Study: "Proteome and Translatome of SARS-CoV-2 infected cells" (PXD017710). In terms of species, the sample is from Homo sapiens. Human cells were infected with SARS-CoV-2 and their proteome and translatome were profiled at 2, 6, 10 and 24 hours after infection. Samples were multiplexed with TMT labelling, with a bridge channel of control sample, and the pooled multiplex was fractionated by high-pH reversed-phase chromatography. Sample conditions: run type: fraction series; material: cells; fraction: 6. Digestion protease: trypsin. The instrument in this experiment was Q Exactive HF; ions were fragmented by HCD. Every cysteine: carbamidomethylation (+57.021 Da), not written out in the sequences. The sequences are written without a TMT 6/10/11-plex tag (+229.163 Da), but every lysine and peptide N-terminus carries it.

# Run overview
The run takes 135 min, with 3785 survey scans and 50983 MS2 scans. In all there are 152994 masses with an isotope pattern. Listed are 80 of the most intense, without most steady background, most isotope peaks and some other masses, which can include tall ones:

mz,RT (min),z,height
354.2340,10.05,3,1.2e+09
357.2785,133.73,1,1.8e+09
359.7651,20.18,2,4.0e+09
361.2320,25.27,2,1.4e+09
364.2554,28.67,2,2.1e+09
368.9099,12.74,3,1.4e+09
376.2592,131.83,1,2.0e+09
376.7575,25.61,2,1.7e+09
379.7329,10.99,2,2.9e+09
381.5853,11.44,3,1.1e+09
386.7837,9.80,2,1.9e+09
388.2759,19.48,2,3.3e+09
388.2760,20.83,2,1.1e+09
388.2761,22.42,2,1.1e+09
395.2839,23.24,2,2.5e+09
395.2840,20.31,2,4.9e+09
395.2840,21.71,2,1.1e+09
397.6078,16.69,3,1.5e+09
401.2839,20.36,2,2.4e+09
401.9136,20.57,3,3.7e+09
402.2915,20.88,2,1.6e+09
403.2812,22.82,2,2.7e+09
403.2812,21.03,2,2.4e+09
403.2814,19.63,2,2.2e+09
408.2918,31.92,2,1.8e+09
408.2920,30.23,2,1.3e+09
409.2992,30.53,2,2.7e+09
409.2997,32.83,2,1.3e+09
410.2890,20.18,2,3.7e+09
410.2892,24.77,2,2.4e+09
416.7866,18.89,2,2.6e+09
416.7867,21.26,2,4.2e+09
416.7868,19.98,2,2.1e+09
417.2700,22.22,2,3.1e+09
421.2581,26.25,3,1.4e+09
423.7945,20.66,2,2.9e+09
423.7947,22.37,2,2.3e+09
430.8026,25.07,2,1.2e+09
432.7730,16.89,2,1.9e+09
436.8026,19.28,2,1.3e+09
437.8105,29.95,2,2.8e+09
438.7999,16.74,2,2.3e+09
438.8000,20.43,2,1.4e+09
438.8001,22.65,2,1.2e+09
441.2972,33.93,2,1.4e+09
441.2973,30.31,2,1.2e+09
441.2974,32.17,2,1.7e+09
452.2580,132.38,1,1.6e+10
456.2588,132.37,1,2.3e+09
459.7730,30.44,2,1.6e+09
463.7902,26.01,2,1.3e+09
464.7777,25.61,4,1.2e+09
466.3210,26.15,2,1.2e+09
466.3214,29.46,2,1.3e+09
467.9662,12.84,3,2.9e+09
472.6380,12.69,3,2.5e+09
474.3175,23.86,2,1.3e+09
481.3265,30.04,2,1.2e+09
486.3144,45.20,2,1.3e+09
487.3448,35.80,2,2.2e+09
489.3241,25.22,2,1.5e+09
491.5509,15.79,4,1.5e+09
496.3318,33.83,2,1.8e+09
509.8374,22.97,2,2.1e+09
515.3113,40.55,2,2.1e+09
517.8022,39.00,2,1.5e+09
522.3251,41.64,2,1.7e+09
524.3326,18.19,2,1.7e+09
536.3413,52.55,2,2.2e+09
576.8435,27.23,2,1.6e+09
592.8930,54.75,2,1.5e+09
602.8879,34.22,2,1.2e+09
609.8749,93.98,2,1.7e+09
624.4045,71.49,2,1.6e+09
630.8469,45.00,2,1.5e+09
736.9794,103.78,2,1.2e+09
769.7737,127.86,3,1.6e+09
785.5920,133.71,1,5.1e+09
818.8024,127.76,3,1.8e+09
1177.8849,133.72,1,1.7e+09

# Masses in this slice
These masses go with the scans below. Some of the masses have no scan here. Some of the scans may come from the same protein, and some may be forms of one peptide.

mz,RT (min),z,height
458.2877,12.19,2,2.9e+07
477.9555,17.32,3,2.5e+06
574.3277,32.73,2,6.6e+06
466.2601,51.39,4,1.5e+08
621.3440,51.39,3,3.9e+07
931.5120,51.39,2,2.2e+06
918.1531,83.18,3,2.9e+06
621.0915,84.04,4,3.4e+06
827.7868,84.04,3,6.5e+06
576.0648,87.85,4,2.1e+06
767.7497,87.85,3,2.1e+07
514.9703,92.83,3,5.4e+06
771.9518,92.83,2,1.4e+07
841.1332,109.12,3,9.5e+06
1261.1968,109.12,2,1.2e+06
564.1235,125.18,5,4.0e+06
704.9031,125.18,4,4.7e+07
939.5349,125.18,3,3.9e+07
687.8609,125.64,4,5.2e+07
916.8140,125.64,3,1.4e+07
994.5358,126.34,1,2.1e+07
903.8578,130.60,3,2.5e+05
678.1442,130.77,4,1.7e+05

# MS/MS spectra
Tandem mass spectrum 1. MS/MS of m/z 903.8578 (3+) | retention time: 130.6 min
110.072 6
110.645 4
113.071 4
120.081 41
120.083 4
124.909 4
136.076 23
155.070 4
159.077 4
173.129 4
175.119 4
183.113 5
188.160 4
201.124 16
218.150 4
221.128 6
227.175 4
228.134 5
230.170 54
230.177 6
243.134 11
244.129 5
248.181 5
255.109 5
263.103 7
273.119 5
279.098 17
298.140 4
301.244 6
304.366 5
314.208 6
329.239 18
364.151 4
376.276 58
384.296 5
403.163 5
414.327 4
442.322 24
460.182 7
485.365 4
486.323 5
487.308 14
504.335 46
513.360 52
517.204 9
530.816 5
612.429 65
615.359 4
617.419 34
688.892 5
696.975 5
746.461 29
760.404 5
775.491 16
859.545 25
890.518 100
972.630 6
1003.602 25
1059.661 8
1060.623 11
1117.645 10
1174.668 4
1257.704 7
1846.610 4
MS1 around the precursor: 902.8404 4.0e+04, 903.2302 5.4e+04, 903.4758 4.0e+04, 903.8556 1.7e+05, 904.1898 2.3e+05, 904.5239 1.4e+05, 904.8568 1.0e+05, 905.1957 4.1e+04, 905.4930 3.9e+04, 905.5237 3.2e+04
Annotation: y1+ +K at 376.276, y2+ +Q at 504.335, y3+ +I at 617.419, y4+ +E at 746.461, y5+ +L at 859.545, y6+ +I at 972.630, y7+ +S at 1059.661, b1+ +V at 329.239, b2+ +I at 442.322, b3+ +A at 513.360, b4+ +V at 612.429, b5+ +Y at 775.491, b6+ +D at 890.518, b7+ +L at 1003.602, b8+ +G at 1060.623, b9+ +G at 1117.645, b10+ +G at 1174.668, y2-H2O+ at 486.323, y2-NH3+ at 487.308, b11-H2O+ at 1257.704, a1+ at 301.244, a2+ at 414.327, a3+ at 485.365, internal GT at 159.077, internal IS-CO at 173.129, internal IS-H2O at 183.113, internal IS at 201.124, internal IL at 227.175, internal LGG at 228.134, internal LE at 243.134, internal FD at 263.103, internal GGGT at 273.119, internal YD at 279.098, internal ISI at 314.208, internal TFD at 364.151, immonium F at 120.081, immonium Y at 136.076, tag ion at 230.170
ID: VIAVYDLGGGTFDISILEIQK - firm
Protein: Stress-70 protein, mitochondrial (HSPA9, P38646)

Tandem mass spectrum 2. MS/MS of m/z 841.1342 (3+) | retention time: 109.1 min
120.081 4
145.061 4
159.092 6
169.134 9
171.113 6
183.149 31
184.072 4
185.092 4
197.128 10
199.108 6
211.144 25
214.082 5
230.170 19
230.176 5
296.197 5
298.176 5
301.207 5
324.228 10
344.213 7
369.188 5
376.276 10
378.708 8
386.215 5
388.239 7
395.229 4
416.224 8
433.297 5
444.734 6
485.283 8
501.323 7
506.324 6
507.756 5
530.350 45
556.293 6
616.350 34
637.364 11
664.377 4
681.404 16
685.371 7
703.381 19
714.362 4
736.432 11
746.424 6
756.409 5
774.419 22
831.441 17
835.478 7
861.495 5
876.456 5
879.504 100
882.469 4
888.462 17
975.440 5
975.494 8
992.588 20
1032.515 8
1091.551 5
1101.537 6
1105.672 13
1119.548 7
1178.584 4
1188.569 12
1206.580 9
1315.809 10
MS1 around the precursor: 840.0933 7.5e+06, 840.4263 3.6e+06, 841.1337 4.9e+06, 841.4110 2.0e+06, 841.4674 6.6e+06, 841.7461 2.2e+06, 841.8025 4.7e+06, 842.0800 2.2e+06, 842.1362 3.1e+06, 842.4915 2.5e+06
Annotation: y4+ at 386.215, y5+ +V at 485.283, y7+ +PV at 681.404, y9+ +PT at 879.504, y10+ +L at 992.588, y11+ +L at 1105.672, y13+ +PI at 1315.809, b1+ +A at 301.207, b2+ +S at 388.239, b3+ +L at 501.323, b4+ +D at 616.350, b5+ +S at 703.381, b6+ +A at 774.419, b7+ +G at 831.441, b8+ +G at 888.462, b9+ +S at 975.494, b10+ +G at 1032.515, b11+ +S at 1119.548, b12+ +S at 1206.580, y4-NH3+ at 369.188, y7-NH3+ at 664.377, y9-H2O+ at 861.495, y15-H2O++ at 736.432, b5-H2O+ at 685.371, b6-H2O+ at 756.409, b11-H2O+ at 1101.537, b12-H2O+ at 1188.569, a6+ at 746.424, a11+ at 1091.551, a12+ at 1178.584, internal GS at 145.061, internal PV-CO at 169.134, internal PT-CO at 171.113, internal PI-CO at 183.149, internal SP at 185.092, internal PV at 197.128, internal PT at 199.108, internal PI at 211.144, internal PVV at 296.197, internal SPI at 298.176, internal PIL at 324.228, internal PTPV at 395.229, tag ion at 230.170
ID: ASLDSAGGSGSSPILLPTPVVGGPR - firm
Protein: Rhotekin (RTKN, Q9BST9)

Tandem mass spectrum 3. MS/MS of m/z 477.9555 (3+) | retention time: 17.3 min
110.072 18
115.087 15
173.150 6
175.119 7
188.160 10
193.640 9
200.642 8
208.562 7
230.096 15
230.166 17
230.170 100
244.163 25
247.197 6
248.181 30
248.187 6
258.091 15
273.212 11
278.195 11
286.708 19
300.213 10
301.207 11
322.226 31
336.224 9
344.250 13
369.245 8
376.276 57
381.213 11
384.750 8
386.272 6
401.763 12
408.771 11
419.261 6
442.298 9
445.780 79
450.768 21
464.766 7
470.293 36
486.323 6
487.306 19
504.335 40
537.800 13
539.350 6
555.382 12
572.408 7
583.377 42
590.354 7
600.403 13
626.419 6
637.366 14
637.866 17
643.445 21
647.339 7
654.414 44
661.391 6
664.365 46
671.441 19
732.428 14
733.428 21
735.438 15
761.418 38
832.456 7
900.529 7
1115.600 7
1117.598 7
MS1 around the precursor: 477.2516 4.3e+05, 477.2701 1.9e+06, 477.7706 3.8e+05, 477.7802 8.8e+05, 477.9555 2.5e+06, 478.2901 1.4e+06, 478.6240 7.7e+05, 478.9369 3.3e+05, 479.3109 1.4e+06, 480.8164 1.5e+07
Annotation: y1+ +K at 376.276, y2+ +Q at 504.335, y3+ +C at 664.365, y4+ +P at 761.418, y4++ at 381.213, y5+ +A at 832.456, b1+ +R at 386.272, b1++ at 193.640, b2++ +T at 244.163, b3+ +I at 600.403, b4+ +A at 671.441, b4++ at 336.224, b5++ +P at 384.750, b6++ +C at 464.766, y2-H2O+ at 486.323, y2-NH3+ at 487.306, y3-NH3+ at 647.339, b2-NH3+ at 470.293, b3-NH3+ at 583.377, b4-NH3+ at 654.414, a3+ at 572.408, a4+ at 643.445, tag ion at 230.170
ID: RTIAPCQK - firm
Protein: Stress-70 protein, mitochondrial (HSPA9, P38646)

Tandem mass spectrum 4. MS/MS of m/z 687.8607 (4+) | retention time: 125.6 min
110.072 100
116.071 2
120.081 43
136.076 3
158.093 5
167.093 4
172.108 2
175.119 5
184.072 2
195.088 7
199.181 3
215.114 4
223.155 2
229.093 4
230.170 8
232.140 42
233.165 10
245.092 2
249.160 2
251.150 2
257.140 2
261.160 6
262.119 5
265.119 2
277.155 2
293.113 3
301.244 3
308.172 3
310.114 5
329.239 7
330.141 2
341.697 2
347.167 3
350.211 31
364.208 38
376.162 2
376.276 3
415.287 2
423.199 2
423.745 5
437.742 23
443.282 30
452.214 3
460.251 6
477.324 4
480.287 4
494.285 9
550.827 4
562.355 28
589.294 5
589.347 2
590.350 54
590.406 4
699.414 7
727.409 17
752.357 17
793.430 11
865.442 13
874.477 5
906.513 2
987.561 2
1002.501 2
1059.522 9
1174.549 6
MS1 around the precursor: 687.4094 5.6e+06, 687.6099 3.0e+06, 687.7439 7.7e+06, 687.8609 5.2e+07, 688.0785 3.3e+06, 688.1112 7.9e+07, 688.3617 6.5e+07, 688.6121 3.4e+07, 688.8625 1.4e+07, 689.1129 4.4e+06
Annotation: y1+ +R at 175.119, y2+ +G at 232.140, y3+ +D at 347.167, y4+ +L at 460.251, y5+ +E at 589.294, y6+ +Y at 752.357, y7+ +L at 865.442, y8+ +H at 1002.501, y9+ +G at 1059.522, y10+ +D at 1174.549, b1+ +V at 329.239, b2+ +N at 443.282, b3+ +F at 590.350, b4+ +H at 727.409, b4++ at 364.208, b5+ +F at 874.477, b5++ at 437.742, b6+ +I at 987.561, b6++ at 494.285, b7++ +L at 550.827, y1-NH3+ at 158.093, y2-NH3+ at 215.114, y3-NH3+ at 330.141, a1+ at 301.244, a2+ at 415.287, a3+ at 562.355, a4+ at 699.414, internal GH-CO at 167.093, internal GH at 195.088, internal HL-CO at 223.155, internal NN at 229.093, internal FI-CO at 233.165, internal LY-CO at 249.160, internal HL at 251.150, internal FI at 261.160, internal NF at 262.119, internal YE-CO at 265.119, internal LY at 277.155, internal YE at 293.113, internal GHL at 308.172, internal DGH at 310.114, internal FNN at 376.162, internal DGHL at 423.199, immonium H at 110.072, immonium F at 120.081, immonium Y at 136.076, tag ion at 230.170
ID: VNFHFILFNNVDGHLYELDGR - firm
Protein: Ubiquitin carboxyl-terminal hydrolase isozyme L1 (UCHL1, P09936)

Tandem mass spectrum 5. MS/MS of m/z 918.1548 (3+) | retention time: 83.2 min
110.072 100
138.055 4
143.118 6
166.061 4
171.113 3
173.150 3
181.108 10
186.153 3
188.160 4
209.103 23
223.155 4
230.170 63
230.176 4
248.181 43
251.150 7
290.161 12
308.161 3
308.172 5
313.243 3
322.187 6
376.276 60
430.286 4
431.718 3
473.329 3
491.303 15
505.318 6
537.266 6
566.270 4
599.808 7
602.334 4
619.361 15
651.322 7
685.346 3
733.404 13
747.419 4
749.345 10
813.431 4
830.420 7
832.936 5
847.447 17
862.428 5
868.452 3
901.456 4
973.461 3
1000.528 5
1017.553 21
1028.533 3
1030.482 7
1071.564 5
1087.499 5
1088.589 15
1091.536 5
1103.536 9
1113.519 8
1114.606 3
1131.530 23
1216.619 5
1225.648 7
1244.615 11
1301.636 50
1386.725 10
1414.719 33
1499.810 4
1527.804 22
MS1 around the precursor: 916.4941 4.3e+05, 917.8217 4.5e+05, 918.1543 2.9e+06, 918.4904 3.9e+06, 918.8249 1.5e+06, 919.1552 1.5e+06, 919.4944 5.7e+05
Annotation: y1+ +K at 376.276, y2+ +D at 491.303, y3+ +Q at 619.361, y4+ +N at 733.404, y5+ +N at 847.447, y7+ +VA at 1017.553, y8+ +A at 1088.589, y9+ +H at 1225.648, b6+ at 813.431, b7+ +C at 973.461, b8+ +G at 1030.482, b9+ +T at 1131.530, b10+ +I at 1244.615, b11+ +G at 1301.636, b12+ +L at 1414.719, b13+ +I at 1527.804, b14++ +H at 832.936, b15++ +A at 868.452, y3-NH3+ at 602.334, y5-NH3+ at 830.420, y6-NH3+ at 901.456, y7-NH3+ at 1000.528, y8-NH3+ at 1071.564, b9-H2O+ at 1113.519, a9+ at 1103.536, a10+ at 1216.619, a12+ at 1386.725, a13+ at 1499.810, internal IG-CO at 143.118, internal IG at 171.113, internal HA-CO at 181.108, internal HA at 209.103, internal IH-CO at 223.155, internal IH at 251.150, internal HAV at 308.172, internal IHA at 322.187, immonium H at 110.072, tag ion at 230.170
ID: Q[-17.0265]TIGNSCGTIGLIHAVANNQDK - tentative / QTIGN[-17.0265]SCGTIGLIHAVANNQDK - speculative
The doubt is over which residue is modified.
Protein: Ubiquitin carboxyl-terminal hydrolase isozyme L1 (UCHL1, P09936), if the peptide is right

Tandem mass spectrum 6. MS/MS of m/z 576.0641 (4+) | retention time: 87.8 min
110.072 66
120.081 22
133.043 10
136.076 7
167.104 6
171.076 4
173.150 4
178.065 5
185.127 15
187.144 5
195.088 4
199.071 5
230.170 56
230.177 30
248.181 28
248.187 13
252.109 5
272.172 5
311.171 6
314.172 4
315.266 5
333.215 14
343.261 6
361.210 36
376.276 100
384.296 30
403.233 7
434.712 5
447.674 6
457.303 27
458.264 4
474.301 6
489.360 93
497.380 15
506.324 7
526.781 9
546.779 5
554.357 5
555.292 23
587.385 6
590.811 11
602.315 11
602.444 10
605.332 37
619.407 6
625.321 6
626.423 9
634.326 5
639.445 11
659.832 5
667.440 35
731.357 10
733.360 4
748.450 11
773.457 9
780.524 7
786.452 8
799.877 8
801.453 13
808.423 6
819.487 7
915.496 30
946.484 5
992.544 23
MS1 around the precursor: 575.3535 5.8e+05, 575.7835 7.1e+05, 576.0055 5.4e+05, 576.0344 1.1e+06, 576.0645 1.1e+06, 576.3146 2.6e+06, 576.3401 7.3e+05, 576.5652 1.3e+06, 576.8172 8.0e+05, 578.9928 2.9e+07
Annotation: y1+ +K at 376.276, y2+ +L at 489.360, y3+ +L at 602.444, b1+ +M at 361.210, b2+ +P at 458.264, b3+ +F at 605.332, b5+ +PV at 801.453, b6+ +N at 915.496, b7++ +H at 526.781, b8++ +G at 555.292, b9++ +A at 590.811, b10++ +S at 634.326, b13++ +SED at 799.877, b8-NH3++ at 546.779, b10-H2O++ at 625.321, b12-H2O++ at 733.360, a1+ at 333.215, a5+ at 773.457, internal HG at 195.088, internal NH at 252.109, internal PVN at 311.171, immonium H at 110.072, immonium F at 120.081, tag ion at 230.170
ID: MPFPVNHGASSEDTLLK - firm
Protein: Ubiquitin carboxyl-terminal hydrolase isozyme L1 (UCHL1, P09936)

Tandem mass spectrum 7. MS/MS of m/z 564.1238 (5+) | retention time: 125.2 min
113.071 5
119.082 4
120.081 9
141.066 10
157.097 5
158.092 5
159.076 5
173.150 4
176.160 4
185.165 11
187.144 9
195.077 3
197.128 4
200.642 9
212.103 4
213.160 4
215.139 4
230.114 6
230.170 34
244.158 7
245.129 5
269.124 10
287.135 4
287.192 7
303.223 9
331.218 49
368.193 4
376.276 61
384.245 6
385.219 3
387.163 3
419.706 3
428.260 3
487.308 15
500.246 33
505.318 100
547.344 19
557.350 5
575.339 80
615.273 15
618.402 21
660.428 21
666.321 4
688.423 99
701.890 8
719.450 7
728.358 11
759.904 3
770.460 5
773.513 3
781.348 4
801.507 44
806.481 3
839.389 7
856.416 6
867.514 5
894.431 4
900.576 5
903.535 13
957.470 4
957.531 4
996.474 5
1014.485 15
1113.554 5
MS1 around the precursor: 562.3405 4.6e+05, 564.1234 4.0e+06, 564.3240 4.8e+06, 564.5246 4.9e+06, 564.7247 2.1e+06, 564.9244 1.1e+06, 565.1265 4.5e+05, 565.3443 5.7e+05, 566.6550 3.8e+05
Annotation: y1+ +K at 376.276, y2+ +E at 505.318, y3+ +I at 618.402, y4+ +T at 719.450, y5+ +S at 806.481, y6+ +P at 903.535, y10++ at 701.890, b1+ +T at 331.218, b3+ +PF at 575.339, b4+ +L at 688.423, b5+ +L at 801.507, b6+ +V at 900.576, b15++ at 957.531, y2-H2O+ at 487.308, y2-H2O++ at 244.158, a1+ at 303.223, a3+ at 547.344, a4+ at 660.428, a5+ at 773.513, internal GT-H2O at 141.066, internal VG at 157.097, internal GT at 159.076, internal LV-CO at 185.165, internal TI-CO at 187.144, internal TI-H2O at 197.128, internal TQ-H2O at 212.103, internal LV at 213.160, internal TI at 215.139, internal TQ at 230.114, internal PF at 245.129, internal GTQ-H2O at 269.124, internal GTQ at 287.135, internal DLR at 385.219, internal RDD at 387.163, internal DLRD at 500.246, immonium F at 120.081, tag ion at 230.170
ID: TPFLLVGTQIDLRDDPSTIEK - firm
Protein: Cell division control protein 42 homolog (CDC42, P60953)

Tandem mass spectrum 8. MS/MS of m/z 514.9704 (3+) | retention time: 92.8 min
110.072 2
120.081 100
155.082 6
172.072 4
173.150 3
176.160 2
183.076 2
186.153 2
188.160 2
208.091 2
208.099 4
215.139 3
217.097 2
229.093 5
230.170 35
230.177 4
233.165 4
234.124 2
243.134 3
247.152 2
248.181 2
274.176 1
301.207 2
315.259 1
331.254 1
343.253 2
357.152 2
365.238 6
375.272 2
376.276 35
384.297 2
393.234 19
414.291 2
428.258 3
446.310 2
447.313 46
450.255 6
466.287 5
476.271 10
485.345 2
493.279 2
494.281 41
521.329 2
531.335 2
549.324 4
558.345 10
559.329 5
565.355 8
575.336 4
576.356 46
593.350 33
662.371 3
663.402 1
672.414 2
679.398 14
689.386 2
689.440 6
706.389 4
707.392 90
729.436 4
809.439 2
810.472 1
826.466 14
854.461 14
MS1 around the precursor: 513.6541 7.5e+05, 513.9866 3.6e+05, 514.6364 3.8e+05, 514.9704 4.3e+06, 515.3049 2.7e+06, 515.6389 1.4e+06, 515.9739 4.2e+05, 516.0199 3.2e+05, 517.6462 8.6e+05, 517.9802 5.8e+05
Annotation: y1+ +K at 376.276, y2+ +A at 447.313, y3+ +E at 576.356, y4+ +L at 689.440, b1+ +Y at 393.234, b2+ +T at 494.281, b3+ +V at 593.350, b4+ +N at 707.392, b5+ +F at 854.461, y3-H2O+ at 558.345, y3-NH3+ at 559.329, y4-NH3+ at 672.414, b2-H2O+ at 476.271, b3-H2O+ at 575.336, b4-H2O+ at 689.386, a1+ at 365.238, a2+ at 466.287, a3+ at 565.355, a4+ at 679.398, a5+ at 826.466, internal LE-CO at 215.139, internal LE at 243.134, immonium F at 120.081, tag ion at 230.170
ID: YTVNFLEAK - firm
Protein: Histone-arginine methyltransferase CARM1 (CARM1, Q86X55)

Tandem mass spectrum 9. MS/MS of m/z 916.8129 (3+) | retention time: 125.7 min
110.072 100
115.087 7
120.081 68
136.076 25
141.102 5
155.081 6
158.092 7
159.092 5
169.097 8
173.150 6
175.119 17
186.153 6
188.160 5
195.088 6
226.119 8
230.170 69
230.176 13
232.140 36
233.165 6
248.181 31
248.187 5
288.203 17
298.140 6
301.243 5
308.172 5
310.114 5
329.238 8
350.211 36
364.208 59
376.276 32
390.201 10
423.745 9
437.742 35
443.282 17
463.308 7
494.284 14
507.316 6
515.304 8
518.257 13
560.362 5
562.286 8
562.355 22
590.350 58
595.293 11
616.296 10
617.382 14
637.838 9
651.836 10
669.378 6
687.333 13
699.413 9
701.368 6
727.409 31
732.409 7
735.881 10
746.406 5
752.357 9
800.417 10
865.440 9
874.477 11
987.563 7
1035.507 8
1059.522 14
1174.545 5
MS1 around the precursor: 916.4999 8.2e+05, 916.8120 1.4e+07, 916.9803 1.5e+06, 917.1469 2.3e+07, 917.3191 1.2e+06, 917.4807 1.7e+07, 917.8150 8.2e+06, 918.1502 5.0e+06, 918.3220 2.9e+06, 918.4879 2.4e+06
Same neutral mass as scan 4, in a different charge state and at about the same time. Recurring here: scan 4's b6+, b6++, y1+, y2+, y6+, y7+, y9+ and y10+.
Annotation: y1+ +R at 175.119, y2+ +G at 232.140, y6+ at 752.357, y7+ +L at 865.440, y9+ +GH at 1059.522, y10+ +D at 1174.545, b1+ +V at 329.238, b2+ +N at 443.282, b3+ +F at 590.350, b4+ +H at 727.409, b4++ at 364.208, b5+ +F at 874.477, b5++ at 437.742, b6+ +I at 987.563, b6++ at 494.284, y1-NH3+ at 158.092, a1+ at 301.243, a3+ at 562.355, a4+ at 699.413, internal GH at 195.088, internal GHL at 308.172, internal DGH at 310.114, immonium H at 110.072, immonium F at 120.081, immonium Y at 136.076, tag ion at 230.170
ID: VNFHFILFNNVDGHLYELDGR - firm
Protein: Ubiquitin carboxyl-terminal hydrolase isozyme L1 (UCHL1, P09936)

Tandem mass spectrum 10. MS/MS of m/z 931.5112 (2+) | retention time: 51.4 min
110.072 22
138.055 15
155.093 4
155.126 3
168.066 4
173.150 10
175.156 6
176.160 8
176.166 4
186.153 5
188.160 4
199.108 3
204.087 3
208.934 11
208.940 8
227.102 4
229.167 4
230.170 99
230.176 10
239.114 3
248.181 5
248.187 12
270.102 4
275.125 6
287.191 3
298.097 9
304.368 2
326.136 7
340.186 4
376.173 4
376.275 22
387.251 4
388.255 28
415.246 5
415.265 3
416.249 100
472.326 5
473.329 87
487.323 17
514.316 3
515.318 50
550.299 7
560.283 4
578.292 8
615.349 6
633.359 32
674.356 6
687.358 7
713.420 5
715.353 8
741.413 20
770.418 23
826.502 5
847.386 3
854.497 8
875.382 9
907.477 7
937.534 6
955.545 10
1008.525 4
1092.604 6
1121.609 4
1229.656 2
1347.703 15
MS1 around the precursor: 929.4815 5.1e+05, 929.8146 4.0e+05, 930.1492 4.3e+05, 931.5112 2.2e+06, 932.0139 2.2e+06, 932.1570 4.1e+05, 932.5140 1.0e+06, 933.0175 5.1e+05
Annotation: y1+ +K at 376.275, y2+ +P at 473.329, y3+ +C at 633.359, y4+ +H at 770.418, y5+ +H at 907.477, y6+ +T at 1008.525, y7+ +I at 1121.609, y9+ +PE at 1347.703, y9++ at 674.356, b1+ +W at 416.249, b2+ +V at 515.318, b4+ +PE at 741.413, b5+ +I at 854.497, b6+ +T at 955.545, b7+ +H at 1092.604, b8+ +H at 1229.656, y3-H2O+ at 615.349, b6-H2O+ at 937.534, a1+ at 388.255, a2+ at 487.323, a4+ at 713.420, a5+ at 826.502, internal PE-CO at 199.108, internal PE at 227.102, internal TH at 239.114, internal HC-CO at 270.102, internal HH at 275.125, internal HC at 298.097, internal PEI at 340.186, internal THH at 376.173, internal PEITH at 578.292, internal PEITHH at 715.353, immonium H at 110.072, tag ion at 230.170
ID: WVPEITHHCPK - firm
Protein: Cell division control protein 42 homolog (CDC42, P60953)

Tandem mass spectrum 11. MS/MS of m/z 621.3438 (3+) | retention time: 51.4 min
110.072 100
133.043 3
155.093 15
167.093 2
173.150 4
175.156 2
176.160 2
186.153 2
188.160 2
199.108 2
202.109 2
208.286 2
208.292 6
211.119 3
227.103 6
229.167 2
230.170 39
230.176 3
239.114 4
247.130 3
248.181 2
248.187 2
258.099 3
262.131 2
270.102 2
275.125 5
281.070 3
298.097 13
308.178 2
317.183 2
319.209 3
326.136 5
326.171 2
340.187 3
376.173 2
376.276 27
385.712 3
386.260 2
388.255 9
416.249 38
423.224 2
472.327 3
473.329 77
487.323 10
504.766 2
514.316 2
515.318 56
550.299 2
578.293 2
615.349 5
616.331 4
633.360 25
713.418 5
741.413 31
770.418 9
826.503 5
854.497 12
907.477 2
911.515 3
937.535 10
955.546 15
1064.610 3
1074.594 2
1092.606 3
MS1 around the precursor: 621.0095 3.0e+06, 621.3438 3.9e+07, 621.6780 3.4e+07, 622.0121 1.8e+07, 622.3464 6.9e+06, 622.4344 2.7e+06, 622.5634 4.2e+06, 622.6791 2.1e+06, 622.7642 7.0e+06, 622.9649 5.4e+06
Same neutral mass as scan 10, at another charge and at about the same time. Recurring here: that scan's b5+, b6+, b7+, y1+, y2+, y3+, y4+ and y5+.
Annotation: y1+ +K at 376.276, y2+ +P at 473.329, y3+ +C at 633.360, y3++ at 317.183, y4+ +H at 770.418, y4++ at 385.712, y5+ +H at 907.477, y6++ +T at 504.766, b1+ +W at 416.249, b2+ +V at 515.318, b4+ +PE at 741.413, b5+ +I at 854.497, b6+ +T at 955.546, b7+ +H at 1092.606, y3-H2O+ at 615.349, y3-NH3+ at 616.331, b6-H2O+ at 937.535, b7-H2O+ at 1074.594, a1+ at 388.255, a2+ at 487.323, a4+ at 713.418, a5+ at 826.503, a7+ at 1064.610, internal PE-CO at 199.108, internal TH-CO at 211.119, internal PE at 227.103, internal TH at 239.114, internal HH-CO at 247.130, internal HC-CO at 270.102, internal HH at 275.125, internal HC at 298.097, internal VPE at 326.171, internal PEI at 340.187, internal THH at 376.173, internal PEITH at 578.293, immonium H at 110.072, immonium C(cam) at 133.043, tag ion at 230.170
ID: WVPEITHHCPK - firm
Protein: Cell division control protein 42 homolog (CDC42, P60953)

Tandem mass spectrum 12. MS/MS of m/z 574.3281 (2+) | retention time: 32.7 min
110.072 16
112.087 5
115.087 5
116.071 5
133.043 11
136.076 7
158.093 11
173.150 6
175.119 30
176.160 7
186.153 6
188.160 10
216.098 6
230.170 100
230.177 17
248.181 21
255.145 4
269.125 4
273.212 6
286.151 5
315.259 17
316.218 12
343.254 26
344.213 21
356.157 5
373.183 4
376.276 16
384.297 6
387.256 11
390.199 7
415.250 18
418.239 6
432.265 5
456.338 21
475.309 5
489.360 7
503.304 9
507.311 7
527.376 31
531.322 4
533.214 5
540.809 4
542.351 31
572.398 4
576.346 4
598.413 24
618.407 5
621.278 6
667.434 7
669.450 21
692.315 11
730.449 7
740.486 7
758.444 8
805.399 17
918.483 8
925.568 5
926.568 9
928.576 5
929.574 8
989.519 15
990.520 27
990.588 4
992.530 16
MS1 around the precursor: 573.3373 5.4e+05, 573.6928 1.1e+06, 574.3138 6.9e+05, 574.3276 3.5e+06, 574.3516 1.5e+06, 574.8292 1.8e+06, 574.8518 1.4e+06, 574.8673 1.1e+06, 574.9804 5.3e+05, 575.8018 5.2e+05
Annotation: y1+ +R at 175.119, y5+ at 621.278, y6+ +A at 692.315, y7+ +L at 805.399, b1+ +L at 343.254, b2+ +L at 456.338, b3+ +A at 527.376, b4+ +A at 598.413, b5+ +C at 758.444, y1-NH3+ at 158.093, y2-NH3+ at 286.151, y3-NH3+ at 373.183, y4-NH3+ at 533.214, a1+ at 315.259, a5+ at 730.449, immonium R-NH3 at 112.087, immonium C(cam) at 133.043, tag ion at 230.170
ID: LLAACSQR - firm
Protein: Rhotekin (RTKN, Q9BST9)

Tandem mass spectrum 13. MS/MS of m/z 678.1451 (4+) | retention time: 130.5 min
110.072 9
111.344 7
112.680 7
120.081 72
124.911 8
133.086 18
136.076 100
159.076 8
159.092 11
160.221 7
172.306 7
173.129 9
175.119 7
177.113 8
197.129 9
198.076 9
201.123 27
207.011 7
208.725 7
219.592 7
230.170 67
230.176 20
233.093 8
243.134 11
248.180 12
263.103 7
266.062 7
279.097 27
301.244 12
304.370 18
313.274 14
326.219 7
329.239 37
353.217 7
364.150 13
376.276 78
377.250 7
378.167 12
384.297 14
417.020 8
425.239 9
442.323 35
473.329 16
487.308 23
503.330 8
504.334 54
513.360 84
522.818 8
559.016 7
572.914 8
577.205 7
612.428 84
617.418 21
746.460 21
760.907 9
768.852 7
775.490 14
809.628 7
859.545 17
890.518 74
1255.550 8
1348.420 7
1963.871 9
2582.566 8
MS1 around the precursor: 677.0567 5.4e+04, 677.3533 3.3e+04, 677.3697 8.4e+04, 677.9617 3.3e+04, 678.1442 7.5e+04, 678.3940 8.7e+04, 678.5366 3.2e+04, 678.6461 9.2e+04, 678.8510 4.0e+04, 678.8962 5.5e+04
Same neutral mass as scan 1, in a different charge state and at about the same time. The peaks in common include that scan's b4+, b5+, b6+, y1+, y2+, y3+, y4+ and y5+.
Annotation: y1+ +K at 376.276, y2+ +Q at 504.334, y3+ +I at 617.418, y4+ +E at 746.460, y5+ +L at 859.545, b1+ +V at 329.239, b2+ +I at 442.323, b3+ +A at 513.360, b4+ +V at 612.428, b5+ +Y at 775.490, b6+ +D at 890.518, y2-NH3+ at 487.308, a1+ at 301.244, internal GT at 159.076, internal IS-CO at 173.129, internal IS at 201.123, internal LE at 243.134, internal FD at 263.103, internal YD at 279.097, internal TFD at 364.150, internal VYD at 378.167, immonium F at 120.081, immonium Y at 136.076, tag ion at 230.170
ID: VIAVYDLGGGTFDISILEIQK - firm
Protein: Stress-70 protein, mitochondrial (HSPA9, P38646)

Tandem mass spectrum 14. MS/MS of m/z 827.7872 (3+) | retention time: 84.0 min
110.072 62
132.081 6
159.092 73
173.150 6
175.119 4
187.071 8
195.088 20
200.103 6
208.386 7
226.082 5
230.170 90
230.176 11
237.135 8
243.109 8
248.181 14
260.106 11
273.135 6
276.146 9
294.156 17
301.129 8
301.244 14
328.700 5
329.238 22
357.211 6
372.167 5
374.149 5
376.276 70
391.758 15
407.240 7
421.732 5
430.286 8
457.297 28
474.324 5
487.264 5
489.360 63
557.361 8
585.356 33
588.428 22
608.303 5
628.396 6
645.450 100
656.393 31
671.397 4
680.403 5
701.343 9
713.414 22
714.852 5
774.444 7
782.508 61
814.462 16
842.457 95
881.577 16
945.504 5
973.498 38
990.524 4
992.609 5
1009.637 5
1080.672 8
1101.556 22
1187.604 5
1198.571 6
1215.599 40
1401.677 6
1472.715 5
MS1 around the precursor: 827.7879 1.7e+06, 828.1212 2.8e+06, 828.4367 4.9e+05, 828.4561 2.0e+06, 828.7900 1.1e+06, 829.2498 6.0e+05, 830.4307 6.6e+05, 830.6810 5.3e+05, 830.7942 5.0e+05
Annotation: y1+ +K at 376.276, y2+ +L at 489.360, y3+ +V at 588.428, y4+ +G at 645.450, y5+ +H at 782.508, y5++ at 391.758, y6+ +V at 881.577, y7+ +Q at 1009.637, y8+ +A at 1080.672, b1+ +V at 329.238, b2+ +Q at 457.297, b3+ +Q at 585.356, b4+ +A at 656.393, b5+ +G at 713.414, b6+ +E at 842.457, b7+ +M at 973.498, b8+ +Q at 1101.556, b9+ +N at 1215.599, b10+ +W at 1401.677, b11+ +A at 1472.715, y7-NH3+ at 992.609, b9-NH3+ at 1198.571, a1+ at 301.244, a3+ at 557.361, a4+ at 628.396, a6+ at 814.462, a7+ at 945.504, a9+ at 1187.604, internal GE at 187.071, internal HG at 195.088, internal QA at 200.103, internal VH at 237.135, internal QN at 243.109, internal MQ at 260.106, internal NW-CO at 273.135, internal VHG at 294.156, internal NW at 301.129, internal NWA at 372.167, internal MQN at 374.149, internal HGVL at 407.240, immonium H at 110.072, immonium W at 159.092, tag ion at 230.170
ID: VQQAGEMQNWAQVHGVLK - firm
Protein: Rhotekin (RTKN, Q9BST9)

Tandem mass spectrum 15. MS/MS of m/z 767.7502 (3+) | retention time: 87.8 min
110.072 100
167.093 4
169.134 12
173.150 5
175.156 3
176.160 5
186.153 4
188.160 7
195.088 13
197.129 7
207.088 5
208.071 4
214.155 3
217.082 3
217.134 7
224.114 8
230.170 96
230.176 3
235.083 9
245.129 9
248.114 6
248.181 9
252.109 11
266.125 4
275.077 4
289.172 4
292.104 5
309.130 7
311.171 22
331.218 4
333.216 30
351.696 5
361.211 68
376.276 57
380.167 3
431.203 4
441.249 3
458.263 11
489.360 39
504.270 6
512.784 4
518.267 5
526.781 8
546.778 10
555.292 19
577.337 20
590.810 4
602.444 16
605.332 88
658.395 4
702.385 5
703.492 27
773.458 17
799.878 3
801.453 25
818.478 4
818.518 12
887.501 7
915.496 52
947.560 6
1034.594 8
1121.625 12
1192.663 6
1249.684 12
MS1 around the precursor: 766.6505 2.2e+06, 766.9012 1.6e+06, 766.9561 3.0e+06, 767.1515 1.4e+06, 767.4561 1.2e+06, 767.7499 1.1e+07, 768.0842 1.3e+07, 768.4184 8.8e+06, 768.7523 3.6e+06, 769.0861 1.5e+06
Same neutral mass as scan 6, in a different charge state and at about the same time. Shared peaks include scan 6's b6+, b7++, b8++, b9++, b13++, y1+, y2+ and y3+.
Annotation: y1+ +K at 376.276, y2+ +L at 489.360, y3+ +L at 602.444, y4+ +T at 703.492, y5+ +D at 818.518, y6+ +E at 947.560, y7+ +S at 1034.594, y8+ +S at 1121.625, y9+ +A at 1192.663, y10+ +G at 1249.684, b1+ +M at 361.211, b2+ +P at 458.263, b3+ +F at 605.332, b4+ +P at 702.385, b5+ +V at 801.453, b6+ +N at 915.496, b7++ +H at 526.781, b8++ +G at 555.292, b9++ +A at 590.810, b13++ at 799.878, b7-NH3++ at 518.267, b8-NH3++ at 546.778, a1+ at 333.216, a3+ at 577.337, a5+ at 773.458, a6+ at 887.501, internal HG-CO at 167.093, internal PV-CO at 169.134, internal HG at 195.088, internal PV at 197.129, internal SE at 217.082, internal PF-CO at 217.134, internal NH-CO at 224.114, internal PF at 245.129, internal NH at 252.109, internal HGA at 266.125, internal NHG at 309.130, internal PVN at 311.171, internal NHGA at 380.167, internal PFPV at 441.249, immonium H at 110.072, tag ion at 230.170
ID: MPFPVNHGASSEDTLLK - firm
Protein: Ubiquitin carboxyl-terminal hydrolase isozyme L1 (UCHL1, P09936)

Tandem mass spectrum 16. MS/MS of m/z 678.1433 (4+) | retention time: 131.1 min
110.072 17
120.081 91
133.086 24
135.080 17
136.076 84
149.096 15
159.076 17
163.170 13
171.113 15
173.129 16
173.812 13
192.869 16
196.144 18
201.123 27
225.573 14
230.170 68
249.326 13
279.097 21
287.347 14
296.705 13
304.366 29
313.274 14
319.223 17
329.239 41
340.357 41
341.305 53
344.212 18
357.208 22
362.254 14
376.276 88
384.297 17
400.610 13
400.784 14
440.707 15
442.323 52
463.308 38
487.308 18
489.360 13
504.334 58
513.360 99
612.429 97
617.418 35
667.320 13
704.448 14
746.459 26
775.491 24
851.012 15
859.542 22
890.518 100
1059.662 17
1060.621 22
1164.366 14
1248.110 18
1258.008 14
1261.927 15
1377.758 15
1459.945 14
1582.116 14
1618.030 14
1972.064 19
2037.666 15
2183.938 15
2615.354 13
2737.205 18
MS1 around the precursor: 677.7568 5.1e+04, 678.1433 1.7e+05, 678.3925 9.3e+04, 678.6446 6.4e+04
Same precursor as scan 13. Recurring here: that scan's b4+, b5+, b6+, y1+, y2+, y3+, y4+ and y5+.
Annotation: y1+ +K at 376.276, y2+ +Q at 504.334, y3+ +I at 617.418, y4+ +E at 746.459, y5+ +L at 859.542, y7+ +SI at 1059.662, b1+ +V at 329.239, b2+ +I at 442.323, b3+ +A at 513.360, b4+ +V at 612.429, b5+ +Y at 775.491, b6+ +D at 890.518, b8+ +LG at 1060.621, y2-NH3+ at 487.308, internal GT at 159.076, internal AV at 171.113, internal IS-CO at 173.129, internal IS at 201.123, internal YD at 279.097, immonium F at 120.081, immonium Y at 136.076, tag ion at 230.170
ID: VIAVYDLGGGTFDISILEIQK - firm
Protein: Stress-70 protein, mitochondrial (HSPA9, P38646)

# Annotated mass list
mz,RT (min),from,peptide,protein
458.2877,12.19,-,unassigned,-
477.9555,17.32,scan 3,RTIAPCQK,HSPA9
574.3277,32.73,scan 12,LLAACSQR,RTKN
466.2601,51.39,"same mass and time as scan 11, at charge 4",WVPEITHHCPK,CDC42
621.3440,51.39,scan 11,WVPEITHHCPK,CDC42
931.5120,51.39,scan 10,WVPEITHHCPK,CDC42
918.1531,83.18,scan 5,Q[-17.0265]TIGNSCGTIGLIHAVANNQDK (only a guess),"UCHL1, if the peptide is right"
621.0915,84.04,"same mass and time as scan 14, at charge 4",VQQAGEMQNWAQVHGVLK,RTKN
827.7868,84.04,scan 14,VQQAGEMQNWAQVHGVLK,RTKN
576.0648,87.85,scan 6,MPFPVNHGASSEDTLLK,UCHL1
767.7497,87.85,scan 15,MPFPVNHGASSEDTLLK,UCHL1
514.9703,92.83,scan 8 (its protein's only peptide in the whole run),YTVNFLEAK,CARM1 (rests on one peptide)
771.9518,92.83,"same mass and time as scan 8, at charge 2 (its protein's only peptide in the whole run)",YTVNFLEAK,CARM1 (rests on one peptide)
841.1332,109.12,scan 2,ASLDSAGGSGSSPILLPTPVVGGPR,RTKN
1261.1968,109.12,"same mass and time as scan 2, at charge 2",ASLDSAGGSGSSPILLPTPVVGGPR,RTKN
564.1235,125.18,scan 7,TPFLLVGTQIDLRDDPSTIEK,CDC42
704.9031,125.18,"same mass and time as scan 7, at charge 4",TPFLLVGTQIDLRDDPSTIEK,CDC42
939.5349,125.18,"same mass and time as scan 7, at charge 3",TPFLLVGTQIDLRDDPSTIEK,CDC42
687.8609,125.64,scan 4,VNFHFILFNNVDGHLYELDGR,UCHL1
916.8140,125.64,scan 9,VNFHFILFNNVDGHLYELDGR,UCHL1
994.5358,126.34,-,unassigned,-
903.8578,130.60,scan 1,VIAVYDLGGGTFDISILEIQK,HSPA9
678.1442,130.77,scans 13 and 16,VIAVYDLGGGTFDISILEIQK,HSPA9

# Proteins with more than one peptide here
- Scans 1, 3, 13 and 16: 2 peptides of Stress-70 protein, mitochondrial (HSPA9, P38646). These scans cover residues 239-259 and 361-368 of its 679 residues.
- Scans 2, 12 and 14: 3 peptides of Rhotekin (RTKN, Q9BST9). These scans cover residues 58-65, 231-255 and 318-335 of its 563 residues.
- Scans 4, 6, 9 and 15: 2 peptides of Ubiquitin carboxyl-terminal hydrolase isozyme L1 (UCHL1, P09936). These scans cover residues 158-195 of its 223 residues. Scan 5 may belong here too.
- Scans 7, 10 and 11: 2 peptides of Cell division control protein 42 homolog (CDC42, P60953). These scans cover residues 97-128 of its 191 residues.